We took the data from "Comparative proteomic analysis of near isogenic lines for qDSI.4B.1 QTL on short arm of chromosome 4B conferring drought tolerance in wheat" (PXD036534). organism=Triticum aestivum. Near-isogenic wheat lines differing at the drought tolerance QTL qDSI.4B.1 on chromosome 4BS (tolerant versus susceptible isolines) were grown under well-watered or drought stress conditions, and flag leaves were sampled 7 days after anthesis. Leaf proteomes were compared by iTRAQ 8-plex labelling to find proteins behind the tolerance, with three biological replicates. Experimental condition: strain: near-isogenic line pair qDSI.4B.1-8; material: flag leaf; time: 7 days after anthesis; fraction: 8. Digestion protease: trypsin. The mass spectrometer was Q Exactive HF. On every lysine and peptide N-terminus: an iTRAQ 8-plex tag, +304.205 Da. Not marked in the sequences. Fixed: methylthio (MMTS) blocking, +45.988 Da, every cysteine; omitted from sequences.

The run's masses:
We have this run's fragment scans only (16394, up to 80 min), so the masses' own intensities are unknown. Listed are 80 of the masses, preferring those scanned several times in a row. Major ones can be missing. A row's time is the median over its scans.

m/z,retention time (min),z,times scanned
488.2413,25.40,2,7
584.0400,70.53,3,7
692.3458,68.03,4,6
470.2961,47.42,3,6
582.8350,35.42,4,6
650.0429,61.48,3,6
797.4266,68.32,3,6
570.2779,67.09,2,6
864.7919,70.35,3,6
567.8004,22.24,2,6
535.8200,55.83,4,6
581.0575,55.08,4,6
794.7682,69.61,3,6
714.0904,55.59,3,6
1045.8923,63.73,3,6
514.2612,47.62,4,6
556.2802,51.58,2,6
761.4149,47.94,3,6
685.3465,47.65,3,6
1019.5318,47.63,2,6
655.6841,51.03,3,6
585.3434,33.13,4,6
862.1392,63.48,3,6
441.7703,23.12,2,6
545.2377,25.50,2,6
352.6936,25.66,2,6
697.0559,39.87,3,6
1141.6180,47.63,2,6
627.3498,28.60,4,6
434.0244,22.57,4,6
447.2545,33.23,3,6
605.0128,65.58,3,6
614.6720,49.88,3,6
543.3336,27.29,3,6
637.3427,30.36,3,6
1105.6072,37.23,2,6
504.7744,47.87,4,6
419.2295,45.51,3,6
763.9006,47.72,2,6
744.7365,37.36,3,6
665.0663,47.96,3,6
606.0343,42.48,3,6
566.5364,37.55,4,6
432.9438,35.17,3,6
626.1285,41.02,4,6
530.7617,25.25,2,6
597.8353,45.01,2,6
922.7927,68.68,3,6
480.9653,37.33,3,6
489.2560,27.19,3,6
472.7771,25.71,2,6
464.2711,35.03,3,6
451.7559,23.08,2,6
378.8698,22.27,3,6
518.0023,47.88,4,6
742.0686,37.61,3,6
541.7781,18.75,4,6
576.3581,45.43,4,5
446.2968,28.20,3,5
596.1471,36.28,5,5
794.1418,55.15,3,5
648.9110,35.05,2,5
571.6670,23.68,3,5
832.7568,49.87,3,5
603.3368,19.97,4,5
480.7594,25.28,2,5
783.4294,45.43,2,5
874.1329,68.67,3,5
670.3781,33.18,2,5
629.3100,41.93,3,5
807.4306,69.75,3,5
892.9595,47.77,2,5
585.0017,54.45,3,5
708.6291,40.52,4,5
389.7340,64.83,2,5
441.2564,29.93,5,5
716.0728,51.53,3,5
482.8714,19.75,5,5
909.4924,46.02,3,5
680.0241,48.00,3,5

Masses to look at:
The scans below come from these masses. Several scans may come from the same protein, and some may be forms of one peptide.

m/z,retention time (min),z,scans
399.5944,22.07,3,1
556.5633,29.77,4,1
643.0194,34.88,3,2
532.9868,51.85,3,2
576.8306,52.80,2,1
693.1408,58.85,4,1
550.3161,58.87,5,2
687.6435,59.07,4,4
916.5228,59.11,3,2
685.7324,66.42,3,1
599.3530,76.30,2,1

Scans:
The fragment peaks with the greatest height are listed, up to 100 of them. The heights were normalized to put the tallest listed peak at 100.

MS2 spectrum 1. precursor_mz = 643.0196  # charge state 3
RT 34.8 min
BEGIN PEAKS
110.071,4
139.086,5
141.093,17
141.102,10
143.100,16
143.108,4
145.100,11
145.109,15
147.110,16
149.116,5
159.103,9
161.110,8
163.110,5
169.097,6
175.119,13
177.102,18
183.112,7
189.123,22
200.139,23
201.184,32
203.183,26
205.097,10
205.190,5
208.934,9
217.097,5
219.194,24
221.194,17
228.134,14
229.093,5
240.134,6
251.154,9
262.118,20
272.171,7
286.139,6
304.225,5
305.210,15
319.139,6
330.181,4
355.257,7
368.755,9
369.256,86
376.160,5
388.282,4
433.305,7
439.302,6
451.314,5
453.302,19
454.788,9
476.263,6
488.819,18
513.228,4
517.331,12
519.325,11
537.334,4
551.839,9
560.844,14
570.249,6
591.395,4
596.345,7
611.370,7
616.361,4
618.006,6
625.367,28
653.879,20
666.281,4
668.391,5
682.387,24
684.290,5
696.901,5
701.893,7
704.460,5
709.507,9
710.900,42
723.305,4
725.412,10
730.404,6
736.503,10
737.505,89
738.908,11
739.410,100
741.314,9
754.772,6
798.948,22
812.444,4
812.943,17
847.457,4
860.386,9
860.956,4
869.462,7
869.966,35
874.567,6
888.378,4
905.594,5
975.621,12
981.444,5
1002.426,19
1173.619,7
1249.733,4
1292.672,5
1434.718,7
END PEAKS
Peak identities: y2 +LG (189.12), b1 +K (737.51), b1²⁺ (369.26), b3 +PA (905.59), b3²⁺ (453.30), b4²⁺ +A (488.82), b5²⁺ +G (517.33), b6²⁺ +S (560.84), b7 +E (1249.73), b7²⁺ (625.37), b8²⁺ +G (653.88), b9²⁺ +G (682.39), b10²⁺ +G (710.90), b11²⁺ +G (739.41), b12²⁺ +F (812.94), b13²⁺ +N (869.97), y3-NH3 (286.14), b6-H2O²⁺ (551.84), b7-H2O²⁺ (616.36), b10-H2O²⁺ (701.89), b11-H2O²⁺ (730.40), b13-H2O²⁺ (860.96), a1 (709.51), internal PA-CO (141.10), internal PA (169.10), internal GF-CO (177.10), internal NL-CO (200.14), internal GF (205.10), internal NL (228.13), internal GGGG (229.09), internal PAA (240.13), internal FN (262.12), internal GFN (319.14), internal GGFN (376.16), internal PAAGSE (513.23), whole tag (305.21)
Call: KPAAGSEGGGGFNLG [0.99]

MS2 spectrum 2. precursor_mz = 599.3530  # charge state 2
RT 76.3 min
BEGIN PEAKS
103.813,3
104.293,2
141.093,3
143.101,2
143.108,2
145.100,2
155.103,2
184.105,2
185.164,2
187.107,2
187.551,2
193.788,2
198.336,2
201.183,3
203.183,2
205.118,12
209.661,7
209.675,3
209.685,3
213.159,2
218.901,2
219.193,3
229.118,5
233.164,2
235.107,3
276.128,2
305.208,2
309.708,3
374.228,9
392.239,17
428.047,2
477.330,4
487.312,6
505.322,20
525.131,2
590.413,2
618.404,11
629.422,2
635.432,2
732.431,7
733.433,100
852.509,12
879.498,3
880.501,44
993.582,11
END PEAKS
Peak identities: y2 +VS (205.12), b1 +S (392.24), b2 +I (505.32), b3 +L (618.40), b4 +D (733.43), b5 +F (880.50), b6 +I (993.58), y2-H2O (187.11), b2-H2O (487.31), a2 (477.33), a3 (590.41), a5 (852.51), internal IV-CO (185.16), internal IV (213.16), internal LD (229.12), whole tag (305.21)
Call: SILDFIVS [0.99]

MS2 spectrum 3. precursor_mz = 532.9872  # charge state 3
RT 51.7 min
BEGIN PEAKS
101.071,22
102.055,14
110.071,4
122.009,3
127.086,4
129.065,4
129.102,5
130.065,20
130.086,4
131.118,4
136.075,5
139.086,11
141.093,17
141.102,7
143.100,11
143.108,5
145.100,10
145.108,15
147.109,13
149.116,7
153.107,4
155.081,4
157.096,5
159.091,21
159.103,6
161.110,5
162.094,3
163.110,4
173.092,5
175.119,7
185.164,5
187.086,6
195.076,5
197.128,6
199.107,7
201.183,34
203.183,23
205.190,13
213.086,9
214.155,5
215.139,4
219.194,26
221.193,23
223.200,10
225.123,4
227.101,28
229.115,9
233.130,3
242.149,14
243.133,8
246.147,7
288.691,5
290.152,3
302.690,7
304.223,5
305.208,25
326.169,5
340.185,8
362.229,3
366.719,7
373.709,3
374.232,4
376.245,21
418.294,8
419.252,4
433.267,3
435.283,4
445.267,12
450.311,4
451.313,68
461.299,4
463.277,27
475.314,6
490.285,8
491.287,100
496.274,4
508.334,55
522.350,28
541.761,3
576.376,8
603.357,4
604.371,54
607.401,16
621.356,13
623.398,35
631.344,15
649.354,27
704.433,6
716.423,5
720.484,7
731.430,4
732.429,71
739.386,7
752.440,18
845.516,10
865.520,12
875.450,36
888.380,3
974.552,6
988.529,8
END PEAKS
Peak identities: y1 +K (451.31), y2 +A (522.35), y3 +T (623.40), y4 +E (752.44), y5 +I (865.52), y5²⁺ (433.27), b1 +W (491.29), b2 +I (604.37), b3 +Q (732.43), b4 +I (845.52), b5 +E (974.55), a2 (576.38), a3 (704.43), imm. Q (101.07), imm. E (102.06), imm. W (159.09), whole tag (305.21)
Call: WIQIETAK [0.99]

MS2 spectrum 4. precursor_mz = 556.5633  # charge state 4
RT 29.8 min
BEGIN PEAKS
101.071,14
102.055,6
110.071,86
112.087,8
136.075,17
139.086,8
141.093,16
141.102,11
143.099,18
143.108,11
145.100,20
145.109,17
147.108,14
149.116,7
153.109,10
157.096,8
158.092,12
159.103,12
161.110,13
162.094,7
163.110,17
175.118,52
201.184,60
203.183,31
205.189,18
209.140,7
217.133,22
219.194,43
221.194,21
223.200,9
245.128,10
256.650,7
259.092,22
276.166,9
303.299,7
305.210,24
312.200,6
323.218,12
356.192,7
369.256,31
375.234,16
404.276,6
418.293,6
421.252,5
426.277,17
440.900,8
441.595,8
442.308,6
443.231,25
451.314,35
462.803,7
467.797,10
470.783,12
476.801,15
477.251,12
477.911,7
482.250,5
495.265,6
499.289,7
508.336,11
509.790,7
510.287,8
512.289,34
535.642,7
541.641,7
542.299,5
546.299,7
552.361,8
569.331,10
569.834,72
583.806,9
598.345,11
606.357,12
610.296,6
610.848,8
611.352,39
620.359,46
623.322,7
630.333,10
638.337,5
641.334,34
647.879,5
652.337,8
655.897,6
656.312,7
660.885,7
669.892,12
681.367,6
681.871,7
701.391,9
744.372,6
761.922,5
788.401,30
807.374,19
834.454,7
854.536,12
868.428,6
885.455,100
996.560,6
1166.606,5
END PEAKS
Peak identities: y1 +R (175.12), y2 +T (276.17), y3 +V (375.23), y4 +H (512.29), y4²⁺ (256.65), y5 +E (641.33), y6 +F (788.40), y7 +P (885.46), y7²⁺ (443.23), b1²⁺ +K (369.26), b2²⁺ +N (426.28), b3²⁺ +T (476.80), b5²⁺ +AD (569.83), b6²⁺ +T (620.36), b7²⁺ +V (669.89), y1-NH3 (158.09), y4-NH3 (495.27), y5-H2O (623.32), y7-NH3 (868.43), b3-H2O²⁺ (467.80), b6-H2O²⁺ (611.35), b7-H2O²⁺ (660.89), internal PF-CO (217.13), internal PF (245.13), internal PFEHV (610.30), imm. E (102.06), imm. H (110.07), imm. R-NH3 (112.09), whole tag (305.21)
Call: KNTADTVPFEHVTR [0.99]

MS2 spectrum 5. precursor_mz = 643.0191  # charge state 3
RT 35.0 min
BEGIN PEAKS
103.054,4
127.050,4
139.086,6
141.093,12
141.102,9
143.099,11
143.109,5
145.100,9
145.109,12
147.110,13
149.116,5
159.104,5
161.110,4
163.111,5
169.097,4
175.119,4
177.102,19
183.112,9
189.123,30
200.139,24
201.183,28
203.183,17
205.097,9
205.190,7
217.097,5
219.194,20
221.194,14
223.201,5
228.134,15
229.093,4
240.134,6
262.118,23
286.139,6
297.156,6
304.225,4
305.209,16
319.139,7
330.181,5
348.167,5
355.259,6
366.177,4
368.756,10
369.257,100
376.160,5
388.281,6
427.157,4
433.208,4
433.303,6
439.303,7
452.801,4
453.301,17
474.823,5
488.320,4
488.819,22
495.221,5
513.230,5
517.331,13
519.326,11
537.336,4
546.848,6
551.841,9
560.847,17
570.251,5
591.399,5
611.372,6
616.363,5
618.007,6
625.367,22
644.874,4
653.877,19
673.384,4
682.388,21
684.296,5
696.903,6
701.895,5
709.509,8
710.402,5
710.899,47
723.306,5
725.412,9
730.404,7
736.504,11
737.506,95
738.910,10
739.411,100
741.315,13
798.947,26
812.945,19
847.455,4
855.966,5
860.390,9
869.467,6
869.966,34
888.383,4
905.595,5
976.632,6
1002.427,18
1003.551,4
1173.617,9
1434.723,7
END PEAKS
The same precursor as scan 1 and at about the same time. Recurring here: scan 1's b7²⁺, b8²⁺, b9²⁺, b10²⁺, b11²⁺, b12²⁺, b13²⁺ and y2.
Peak identities: y2 +LG (189.12), b1 +K (737.51), b1²⁺ (369.26), b3 +PA (905.60), b3²⁺ (453.30), b4 +A (976.63), b4²⁺ (488.82), b5²⁺ +G (517.33), b6²⁺ +S (560.85), b7²⁺ +E (625.37), b8²⁺ +G (653.88), b9²⁺ +G (682.39), b10²⁺ +G (710.90), b11²⁺ +G (739.41), b12²⁺ +F (812.95), b13²⁺ +N (869.97), y3-NH3 (286.14), y4-NH3 (433.21), b6-H2O²⁺ (551.84), b7-H2O²⁺ (616.36), b8-H2O²⁺ (644.87), b9-H2O²⁺ (673.38), b10-H2O²⁺ (701.90), b11-H2O²⁺ (730.40), a1 (709.51), internal PA-CO (141.10), internal PA (169.10), internal GF-CO (177.10), internal NL-CO (200.14), internal GF (205.10), internal NL (228.13), internal GGGG (229.09), internal PAA (240.13), internal FN (262.12), internal PAAG (297.16), internal GFN (319.14), internal GGFN (376.16), internal PAAGSE (513.23), whole tag (305.21)
Call: KPAAGSEGGGGFNLG [0.99]

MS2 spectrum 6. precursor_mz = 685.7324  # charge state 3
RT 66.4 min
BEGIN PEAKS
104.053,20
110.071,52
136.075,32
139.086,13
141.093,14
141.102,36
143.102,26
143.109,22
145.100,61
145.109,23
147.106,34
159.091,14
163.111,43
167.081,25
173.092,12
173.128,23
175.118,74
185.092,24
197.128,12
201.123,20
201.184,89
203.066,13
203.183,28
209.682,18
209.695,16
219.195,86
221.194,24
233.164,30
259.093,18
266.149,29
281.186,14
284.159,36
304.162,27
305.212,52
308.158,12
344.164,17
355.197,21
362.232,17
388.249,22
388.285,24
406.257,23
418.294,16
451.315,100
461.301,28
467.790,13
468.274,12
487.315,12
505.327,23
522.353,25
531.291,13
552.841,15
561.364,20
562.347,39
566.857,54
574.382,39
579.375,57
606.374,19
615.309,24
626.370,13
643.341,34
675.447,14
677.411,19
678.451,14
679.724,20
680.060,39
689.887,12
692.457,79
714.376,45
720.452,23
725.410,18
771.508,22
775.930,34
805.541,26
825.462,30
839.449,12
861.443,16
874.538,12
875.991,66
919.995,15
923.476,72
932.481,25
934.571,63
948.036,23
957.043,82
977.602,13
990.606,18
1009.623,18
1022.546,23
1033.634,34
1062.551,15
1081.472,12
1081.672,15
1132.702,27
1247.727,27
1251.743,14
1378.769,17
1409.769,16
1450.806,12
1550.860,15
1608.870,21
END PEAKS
Peak identities: none made
Call: unknown

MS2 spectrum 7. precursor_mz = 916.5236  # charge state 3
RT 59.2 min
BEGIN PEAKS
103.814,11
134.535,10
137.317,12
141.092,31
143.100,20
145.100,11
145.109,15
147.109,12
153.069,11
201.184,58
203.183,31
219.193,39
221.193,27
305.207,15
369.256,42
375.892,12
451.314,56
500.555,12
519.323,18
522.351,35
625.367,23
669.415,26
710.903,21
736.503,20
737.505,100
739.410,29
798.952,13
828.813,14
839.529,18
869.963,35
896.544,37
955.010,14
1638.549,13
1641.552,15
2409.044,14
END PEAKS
Compared with scan 1, this peptide measures about 820.51 Da heavier. Recurring here: scan 1's b1, b1²⁺, b7²⁺, b10²⁺, b11²⁺ and b13²⁺.
Peak identities: y1 +K (451.31), y2 +A (522.35), y3 +F (669.42), y5 +GL (839.53), y6 +G (896.54), b1 +K (737.51), b1²⁺ (369.26), b7²⁺ (625.37), b10²⁺ +GGG (710.90), b11²⁺ +G (739.41), b13²⁺ +FN (869.96), b15²⁺ +LG (955.01)
Call: KPAAGSEGGGGFNLGGLFAK [0.99]

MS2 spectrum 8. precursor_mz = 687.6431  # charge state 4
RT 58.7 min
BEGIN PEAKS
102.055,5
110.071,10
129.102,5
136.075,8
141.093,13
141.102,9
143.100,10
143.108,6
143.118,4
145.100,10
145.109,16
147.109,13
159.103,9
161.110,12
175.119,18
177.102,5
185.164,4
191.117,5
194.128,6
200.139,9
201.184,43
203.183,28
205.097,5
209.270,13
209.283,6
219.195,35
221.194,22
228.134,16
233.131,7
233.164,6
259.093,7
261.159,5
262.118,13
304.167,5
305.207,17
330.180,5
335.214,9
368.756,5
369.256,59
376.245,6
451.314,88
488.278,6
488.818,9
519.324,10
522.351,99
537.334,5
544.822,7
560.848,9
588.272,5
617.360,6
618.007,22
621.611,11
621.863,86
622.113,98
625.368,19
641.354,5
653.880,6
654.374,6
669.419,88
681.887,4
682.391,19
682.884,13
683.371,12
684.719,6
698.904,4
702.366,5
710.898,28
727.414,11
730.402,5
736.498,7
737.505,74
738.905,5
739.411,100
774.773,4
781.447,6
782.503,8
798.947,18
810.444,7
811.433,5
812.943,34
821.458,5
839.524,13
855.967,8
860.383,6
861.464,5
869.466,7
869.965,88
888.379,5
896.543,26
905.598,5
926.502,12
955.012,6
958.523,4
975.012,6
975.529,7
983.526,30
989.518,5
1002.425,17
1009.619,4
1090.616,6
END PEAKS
The same neutral mass as scan 7, at another charge. Shared peaks include scan 7's b11²⁺, b13²⁺, b15²⁺, y1, y2, y3, y5 and y6.
Peak identities: y1 +K (451.31), y2 +A (522.35), y3 +F (669.42), y3²⁺ (335.21), y4 +L (782.50), y5 +G (839.52), y6 +G (896.54), y7 +L (1009.62), b1 +K (737.51), b1²⁺ (369.26), b3 +PA (905.60), b4²⁺ +A (488.82), b6²⁺ +GS (560.85), b7²⁺ +E (625.37), b8²⁺ +G (653.88), b9²⁺ +G (682.39), b10²⁺ +G (710.90), b11²⁺ +G (739.41), b12²⁺ +F (812.94), b13²⁺ +N (869.97), b14²⁺ +L (926.50), b15²⁺ +G (955.01), b16²⁺ +G (983.53), b11-H2O²⁺ (730.40), b16-NH3²⁺ (975.01), internal GF-CO (177.10), internal NL-CO (200.14), internal GF (205.10), internal NL (228.13), internal LF-CO (233.16), internal LF (261.16), internal FN (262.12), imm. E (102.06)
Call: KPAAGSEGGGGFNLGGLFAK [0.99]

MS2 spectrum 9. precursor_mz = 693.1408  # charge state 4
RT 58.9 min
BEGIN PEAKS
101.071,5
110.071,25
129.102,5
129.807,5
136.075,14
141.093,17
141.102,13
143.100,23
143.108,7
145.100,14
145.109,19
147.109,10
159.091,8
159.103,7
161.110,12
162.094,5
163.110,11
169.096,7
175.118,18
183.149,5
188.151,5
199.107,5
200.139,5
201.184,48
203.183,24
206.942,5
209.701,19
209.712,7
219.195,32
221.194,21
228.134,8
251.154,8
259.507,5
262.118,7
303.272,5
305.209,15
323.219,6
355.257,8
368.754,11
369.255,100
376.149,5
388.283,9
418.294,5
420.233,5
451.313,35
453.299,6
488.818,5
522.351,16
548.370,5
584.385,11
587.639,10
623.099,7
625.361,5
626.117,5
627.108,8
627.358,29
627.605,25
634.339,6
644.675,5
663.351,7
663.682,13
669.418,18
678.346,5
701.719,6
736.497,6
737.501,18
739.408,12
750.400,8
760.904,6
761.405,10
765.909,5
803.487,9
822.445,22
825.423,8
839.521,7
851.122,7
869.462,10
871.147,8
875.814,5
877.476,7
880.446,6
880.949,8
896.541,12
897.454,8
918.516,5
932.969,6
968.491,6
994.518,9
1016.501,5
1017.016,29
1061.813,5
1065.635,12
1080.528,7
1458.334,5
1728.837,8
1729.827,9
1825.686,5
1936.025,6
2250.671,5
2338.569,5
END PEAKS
Peak identities: none made
Call: none found

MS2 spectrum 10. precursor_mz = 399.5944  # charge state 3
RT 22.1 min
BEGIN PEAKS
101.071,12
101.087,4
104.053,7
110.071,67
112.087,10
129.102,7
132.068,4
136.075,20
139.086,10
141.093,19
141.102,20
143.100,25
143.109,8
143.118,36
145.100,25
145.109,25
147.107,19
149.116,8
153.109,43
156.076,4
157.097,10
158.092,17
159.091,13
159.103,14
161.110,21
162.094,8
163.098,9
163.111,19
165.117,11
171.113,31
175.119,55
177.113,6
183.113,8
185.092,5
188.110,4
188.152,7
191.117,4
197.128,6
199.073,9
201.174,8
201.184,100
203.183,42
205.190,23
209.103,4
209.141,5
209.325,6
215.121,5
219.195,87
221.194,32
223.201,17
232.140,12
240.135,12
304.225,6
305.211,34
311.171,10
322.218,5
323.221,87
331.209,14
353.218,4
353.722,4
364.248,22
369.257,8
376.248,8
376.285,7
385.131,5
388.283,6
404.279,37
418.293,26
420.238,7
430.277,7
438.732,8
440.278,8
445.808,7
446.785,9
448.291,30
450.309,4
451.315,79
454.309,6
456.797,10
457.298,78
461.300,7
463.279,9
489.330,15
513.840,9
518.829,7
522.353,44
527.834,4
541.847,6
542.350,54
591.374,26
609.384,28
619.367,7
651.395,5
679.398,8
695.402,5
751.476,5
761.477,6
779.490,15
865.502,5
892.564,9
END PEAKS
Peak identities: none made
Call: no peptide assigned

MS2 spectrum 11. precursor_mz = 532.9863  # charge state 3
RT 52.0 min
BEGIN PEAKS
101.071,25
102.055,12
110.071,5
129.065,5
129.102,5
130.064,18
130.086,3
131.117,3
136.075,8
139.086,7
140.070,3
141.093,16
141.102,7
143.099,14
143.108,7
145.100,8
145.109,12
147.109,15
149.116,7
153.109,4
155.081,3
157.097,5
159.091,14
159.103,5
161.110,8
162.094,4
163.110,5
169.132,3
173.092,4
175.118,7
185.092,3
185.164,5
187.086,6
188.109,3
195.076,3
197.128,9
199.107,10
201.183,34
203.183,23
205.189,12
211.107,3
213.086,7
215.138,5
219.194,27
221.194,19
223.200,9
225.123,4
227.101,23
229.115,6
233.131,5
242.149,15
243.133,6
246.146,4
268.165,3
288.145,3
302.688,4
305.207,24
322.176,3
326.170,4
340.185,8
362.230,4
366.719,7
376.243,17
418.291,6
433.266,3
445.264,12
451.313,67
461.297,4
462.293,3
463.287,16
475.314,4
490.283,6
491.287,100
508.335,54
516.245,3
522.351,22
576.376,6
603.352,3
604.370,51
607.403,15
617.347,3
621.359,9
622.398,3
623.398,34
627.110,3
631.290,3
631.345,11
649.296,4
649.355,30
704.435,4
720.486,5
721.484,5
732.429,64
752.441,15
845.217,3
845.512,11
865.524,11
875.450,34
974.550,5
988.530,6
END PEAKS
Same precursor as scan 3 and at about the same time. The peaks in common include scan 3's b4, b5, y1, y2, y3, y4, y5 and y5²⁺.
Peak identities: y1 +K (451.31), y2 +A (522.35), y3 +T (623.40), y4 +E (752.44), y5 +I (865.52), y5²⁺ (433.27), b1 +W (491.29), b2 +I (604.37), b3 +Q (732.43), b4 +I (845.51), b5 +E (974.55), a1 (463.29), a2 (576.38), a3 (704.44), imm. Q (101.07), imm. E (102.06), imm. W (159.09), whole tag (305.21)
Call: WIQIETAK [0.90]

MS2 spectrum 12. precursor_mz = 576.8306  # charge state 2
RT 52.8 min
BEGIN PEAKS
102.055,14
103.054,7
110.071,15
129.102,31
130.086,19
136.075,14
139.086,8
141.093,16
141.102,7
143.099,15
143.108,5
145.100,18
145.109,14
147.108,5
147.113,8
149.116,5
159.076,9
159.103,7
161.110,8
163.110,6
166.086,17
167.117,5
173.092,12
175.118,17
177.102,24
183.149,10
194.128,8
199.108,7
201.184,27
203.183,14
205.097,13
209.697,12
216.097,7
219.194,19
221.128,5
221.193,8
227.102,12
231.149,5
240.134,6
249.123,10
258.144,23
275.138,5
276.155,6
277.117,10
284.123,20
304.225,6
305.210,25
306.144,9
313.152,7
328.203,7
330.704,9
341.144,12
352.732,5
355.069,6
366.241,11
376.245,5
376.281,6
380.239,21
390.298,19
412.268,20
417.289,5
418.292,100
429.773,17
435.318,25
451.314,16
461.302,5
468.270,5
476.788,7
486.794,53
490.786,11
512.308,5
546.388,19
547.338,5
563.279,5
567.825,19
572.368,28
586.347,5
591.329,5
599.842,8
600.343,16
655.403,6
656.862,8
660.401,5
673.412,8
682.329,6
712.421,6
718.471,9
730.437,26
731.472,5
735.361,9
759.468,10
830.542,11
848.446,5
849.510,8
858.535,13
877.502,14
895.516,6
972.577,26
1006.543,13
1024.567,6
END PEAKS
Peak identities: none made
Call: not identified

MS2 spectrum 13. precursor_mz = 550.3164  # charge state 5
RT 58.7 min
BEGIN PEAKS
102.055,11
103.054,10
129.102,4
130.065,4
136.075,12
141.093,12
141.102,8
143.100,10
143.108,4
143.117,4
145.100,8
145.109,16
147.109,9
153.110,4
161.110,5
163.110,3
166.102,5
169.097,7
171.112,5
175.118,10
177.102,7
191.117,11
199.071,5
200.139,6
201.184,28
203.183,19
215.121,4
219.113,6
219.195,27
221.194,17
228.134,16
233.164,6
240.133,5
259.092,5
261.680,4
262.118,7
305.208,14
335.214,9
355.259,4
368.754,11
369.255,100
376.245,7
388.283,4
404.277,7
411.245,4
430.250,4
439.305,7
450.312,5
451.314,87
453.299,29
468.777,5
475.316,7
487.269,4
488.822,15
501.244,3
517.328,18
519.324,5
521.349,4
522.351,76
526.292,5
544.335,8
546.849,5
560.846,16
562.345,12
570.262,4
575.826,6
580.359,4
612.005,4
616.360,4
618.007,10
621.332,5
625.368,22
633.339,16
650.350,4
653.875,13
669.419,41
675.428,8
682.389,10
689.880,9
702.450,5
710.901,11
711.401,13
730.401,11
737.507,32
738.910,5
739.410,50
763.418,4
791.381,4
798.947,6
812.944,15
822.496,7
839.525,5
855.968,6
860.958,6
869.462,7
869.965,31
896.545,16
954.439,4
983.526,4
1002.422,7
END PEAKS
The same neutral mass as scan 8, in a different charge state and at about the same time. The peaks in common include scan 8's b13²⁺, b16²⁺, y1, y2, y3, y3²⁺, y5 and y6.
Peak identities: y1 +K (451.31), y2 +A (522.35), y2²⁺ (261.68), y3 +F (669.42), y3²⁺ (335.21), y5 +GL (839.53), y6 +G (896.55), b1 +K (737.51), b1²⁺ (369.26), b3²⁺ +PA (453.30), b4²⁺ +A (488.82), b5²⁺ +G (517.33), b6²⁺ +S (560.85), b7²⁺ +E (625.37), b8²⁺ +G (653.88), b9²⁺ +G (682.39), b10²⁺ +G (710.90), b11²⁺ +G (739.41), b12²⁺ +F (812.94), b13²⁺ +N (869.97), b16²⁺ +LGG (983.53), y5-NH3 (822.50), b7-H2O²⁺ (616.36), b11-H2O²⁺ (730.40), b13-H2O²⁺ (860.96), internal PA-CO (141.10), internal LG-CO (143.12), internal PA (169.10), internal LG (171.11), internal FA-CO (191.12), internal NL-CO (200.14), internal FA (219.11), internal NL (228.13), internal PAA (240.13), internal FN (262.12), imm. E (102.06), whole tag (305.21), b10²⁺ iso1 (711.40)
Call: KPAAGSEGGGGFNLGGLFAK [0.99]

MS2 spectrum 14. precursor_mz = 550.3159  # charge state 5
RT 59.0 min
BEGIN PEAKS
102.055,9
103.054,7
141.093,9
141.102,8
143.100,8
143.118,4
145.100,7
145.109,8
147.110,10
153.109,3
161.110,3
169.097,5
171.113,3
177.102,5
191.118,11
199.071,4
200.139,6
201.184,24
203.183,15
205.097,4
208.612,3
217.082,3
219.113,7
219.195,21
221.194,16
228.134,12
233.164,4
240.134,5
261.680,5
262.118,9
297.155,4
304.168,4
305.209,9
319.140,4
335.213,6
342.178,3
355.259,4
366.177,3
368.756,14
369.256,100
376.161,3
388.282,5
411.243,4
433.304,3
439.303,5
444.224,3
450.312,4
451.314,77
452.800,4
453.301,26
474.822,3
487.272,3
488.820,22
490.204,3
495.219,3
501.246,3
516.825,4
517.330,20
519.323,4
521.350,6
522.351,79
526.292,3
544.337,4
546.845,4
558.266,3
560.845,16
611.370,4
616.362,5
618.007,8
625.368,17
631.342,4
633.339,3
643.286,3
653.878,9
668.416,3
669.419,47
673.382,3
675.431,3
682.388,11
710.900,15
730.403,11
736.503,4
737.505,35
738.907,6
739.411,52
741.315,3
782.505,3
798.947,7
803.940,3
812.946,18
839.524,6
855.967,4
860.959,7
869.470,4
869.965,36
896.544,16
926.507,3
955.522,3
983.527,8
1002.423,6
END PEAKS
The same neutral mass as scan 8, in a different charge state and at about the same time. The peaks in common include that scan's b16²⁺, y1, y2, y3, y3²⁺, y4, y5 and y6.
Peak identities: y1 +K (451.31), y2 +A (522.35), y2²⁺ (261.68), y3 +F (669.42), y3²⁺ (335.21), y4 +L (782.51), y5 +G (839.52), y6 +G (896.54), b1 +K (737.51), b1²⁺ (369.26), b3²⁺ +PA (453.30), b4²⁺ +A (488.82), b5²⁺ +G (517.33), b6²⁺ +S (560.85), b7²⁺ +E (625.37), b8²⁺ +G (653.88), b9²⁺ +G (682.39), b10²⁺ +G (710.90), b11²⁺ +G (739.41), b12²⁺ +F (812.95), b13²⁺ +N (869.97), b14²⁺ +L (926.51), b16²⁺ +GG (983.53), y1-H2O (433.30), b7-H2O²⁺ (616.36), b9-H2O²⁺ (673.38), b11-H2O²⁺ (730.40), b12-H2O²⁺ (803.94), b13-H2O²⁺ (860.96), internal PA-CO (141.10), internal LG-CO (143.12), internal PA (169.10), internal LG (171.11), internal GF-CO (177.10), internal FA-CO (191.12), internal SE-H2O (199.07), internal NL-CO (200.14), internal GF (205.10), internal SE (217.08), internal FA (219.11), internal NL (228.13), internal PAA (240.13), internal FN (262.12), internal PAAG (297.16), internal GFN (319.14), internal GGFN (376.16), imm. E (102.06), whole tag (305.21)
Call: KPAAGSEGGGGFNLGGLFAK [0.99]

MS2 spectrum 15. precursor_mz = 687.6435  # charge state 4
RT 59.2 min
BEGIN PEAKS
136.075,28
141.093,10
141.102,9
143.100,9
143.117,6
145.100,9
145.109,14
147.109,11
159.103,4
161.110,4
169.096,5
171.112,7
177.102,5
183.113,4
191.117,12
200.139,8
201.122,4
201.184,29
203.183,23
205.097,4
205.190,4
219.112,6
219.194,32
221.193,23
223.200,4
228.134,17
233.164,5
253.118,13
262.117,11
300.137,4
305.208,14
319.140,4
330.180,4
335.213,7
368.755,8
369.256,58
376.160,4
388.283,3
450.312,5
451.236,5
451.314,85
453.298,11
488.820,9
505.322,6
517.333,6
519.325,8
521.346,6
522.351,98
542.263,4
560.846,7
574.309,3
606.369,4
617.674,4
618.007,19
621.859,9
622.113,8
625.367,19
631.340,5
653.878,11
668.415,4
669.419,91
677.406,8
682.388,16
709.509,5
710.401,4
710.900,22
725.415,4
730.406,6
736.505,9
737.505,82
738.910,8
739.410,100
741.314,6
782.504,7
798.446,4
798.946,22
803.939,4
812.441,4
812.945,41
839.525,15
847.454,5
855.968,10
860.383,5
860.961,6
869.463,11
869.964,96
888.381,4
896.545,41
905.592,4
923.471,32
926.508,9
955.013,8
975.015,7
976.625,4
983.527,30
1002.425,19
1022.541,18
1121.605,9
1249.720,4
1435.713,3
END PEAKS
The same neutral mass as scan 13, in a different charge state and at about the same time. The peaks in common include that scan's b13²⁺, b16²⁺, y1, y2, y3, y3²⁺, y5 and y6.
Peak identities: y1 +K (451.31), y2 +A (522.35), y3 +F (669.42), y3²⁺ (335.21), y4 +L (782.50), y5 +G (839.53), y6 +G (896.55), y7²⁺ +L (505.32), b1 +K (737.51), b1²⁺ (369.26), b3 +PA (905.59), b3²⁺ (453.30), b4 +A (976.63), b4²⁺ (488.82), b5²⁺ +G (517.33), b6²⁺ +S (560.85), b7 +E (1249.72), b7²⁺ (625.37), b8²⁺ +G (653.88), b9²⁺ +G (682.39), b10²⁺ +G (710.90), b11²⁺ +G (739.41), b12²⁺ +F (812.95), b13²⁺ +N (869.96), b14²⁺ +L (926.51), b15²⁺ +G (955.01), b16²⁺ +G (983.53), b11-H2O²⁺ (730.41), b12-H2O²⁺ (803.94), b13-H2O²⁺ (860.96), b16-NH3²⁺ (975.02), a1 (709.51), internal PA-CO (141.10), internal LG-CO (143.12), internal PA (169.10), internal LG (171.11), internal GF-CO (177.10), internal FA-CO (191.12), internal NL-CO (200.14), internal GF (205.10), internal FA (219.11), internal NL (228.13), internal FN (262.12), internal GFN (319.14), internal GGFN (376.16), whole tag (305.21)
Call: KPAAGSEGGGGFNLGGLFAK [0.99]

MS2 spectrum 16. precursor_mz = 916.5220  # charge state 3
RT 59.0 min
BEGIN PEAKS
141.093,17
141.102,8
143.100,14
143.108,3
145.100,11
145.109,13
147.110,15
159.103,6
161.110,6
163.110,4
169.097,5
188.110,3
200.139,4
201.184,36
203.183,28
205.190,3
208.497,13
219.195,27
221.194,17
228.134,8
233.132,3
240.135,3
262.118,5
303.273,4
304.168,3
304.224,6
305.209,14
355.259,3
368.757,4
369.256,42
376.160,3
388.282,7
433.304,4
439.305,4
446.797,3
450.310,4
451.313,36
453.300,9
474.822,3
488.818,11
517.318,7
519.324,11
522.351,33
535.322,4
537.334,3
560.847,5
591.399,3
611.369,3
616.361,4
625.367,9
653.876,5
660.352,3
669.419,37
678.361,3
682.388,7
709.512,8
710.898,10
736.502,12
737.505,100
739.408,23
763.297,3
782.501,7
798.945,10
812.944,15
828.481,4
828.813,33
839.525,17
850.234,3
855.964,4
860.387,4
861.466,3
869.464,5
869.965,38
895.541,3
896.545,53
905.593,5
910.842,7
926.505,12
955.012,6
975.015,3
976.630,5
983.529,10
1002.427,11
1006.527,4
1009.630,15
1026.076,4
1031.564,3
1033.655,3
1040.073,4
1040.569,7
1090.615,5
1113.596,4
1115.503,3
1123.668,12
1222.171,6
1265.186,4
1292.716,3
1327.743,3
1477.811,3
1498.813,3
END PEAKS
Same neutral mass as scan 15, in a different charge state and at about the same time. Shared peaks include that scan's b15²⁺, b16²⁺, y1, y2, y3, y4, y5 and y6.
Peak identities: y1 +K (451.31), y2 +A (522.35), y3 +F (669.42), y4 +L (782.50), y5 +G (839.53), y6 +G (896.55), y7 +L (1009.63), y8 +N (1123.67), y10 +GF (1327.74), y13 +GGG (1498.81), b1 +K (737.51), b1²⁺ (369.26), b3 +PA (905.59), b3²⁺ (453.30), b4 +A (976.63), b4²⁺ (488.82), b5 +G (1033.66), b6²⁺ +S (560.85), b7²⁺ +E (625.37), b8²⁺ +G (653.88), b9²⁺ +G (682.39), b10²⁺ +G (710.90), b11 +G (1477.81), b11²⁺ (739.41), b12²⁺ +F (812.94), b13²⁺ +N (869.97), b14²⁺ +L (926.51), b15²⁺ +G (955.01), b16²⁺ +G (983.53), b17²⁺ +L (1040.07), b18²⁺ +F (1113.60), y1-H2O (433.30), b7-H2O²⁺ (616.36), b16-NH3²⁺ (975.02), b17-NH3²⁺ (1031.56), a1 (709.51), precursor-NH3³⁺ (910.84), internal PA-CO (141.10), internal PA (169.10), internal NL-CO (200.14), internal NL (228.13), internal PAA (240.14), internal FN (262.12), internal GGFN (376.16), whole tag (305.21), b17²⁺ iso1 (1040.57)
Call: KPAAGSEGGGGFNLGGLFAK [0.99]

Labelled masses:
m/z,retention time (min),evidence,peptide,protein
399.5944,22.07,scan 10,unlabelled,-
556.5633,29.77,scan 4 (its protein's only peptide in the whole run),KNTADTVPFEHVTR,Eukaryotic translation initiation factor 3 subunit K (W5DXL5) (rests on one peptide)
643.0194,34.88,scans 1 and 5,KPAAGSEGGGGFNLG,Thylakoid soluble phosphoprotein TSP9 (A0A3B6KTA7)
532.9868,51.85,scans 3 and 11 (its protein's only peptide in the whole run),WIQIETAK,NADH dehydrogenase [ubiquinone] 1 beta subcomplex subunit 10-B (A0A1D6RDB4) (rests on one peptide)
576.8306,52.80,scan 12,unlabelled,-
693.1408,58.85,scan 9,unlabelled,-
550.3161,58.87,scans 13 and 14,KPAAGSEGGGGFNLGGLFAK,Thylakoid soluble phosphoprotein TSP9 (A0A3B6KTA7)
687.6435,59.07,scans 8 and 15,KPAAGSEGGGGFNLGGLFAK,Thylakoid soluble phosphoprotein TSP9 (A0A3B6KTA7)
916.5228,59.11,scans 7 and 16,KPAAGSEGGGGFNLGGLFAK,Thylakoid soluble phosphoprotein TSP9 (A0A3B6KTA7)
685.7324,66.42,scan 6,unlabelled,-
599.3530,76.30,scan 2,SILDFIVS,Thylakoid soluble phosphoprotein TSP9 (A0A3B6KTA7)

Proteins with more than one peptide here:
- Scans 1, 2, 5, 7, 8, 13, 14, 15 and 16: 3 peptides of Thylakoid soluble phosphoprotein TSP9 (LOC123105734, A0A3B6KTA7). These scans cover residues 49-56 and 98-117 of its 119 residues.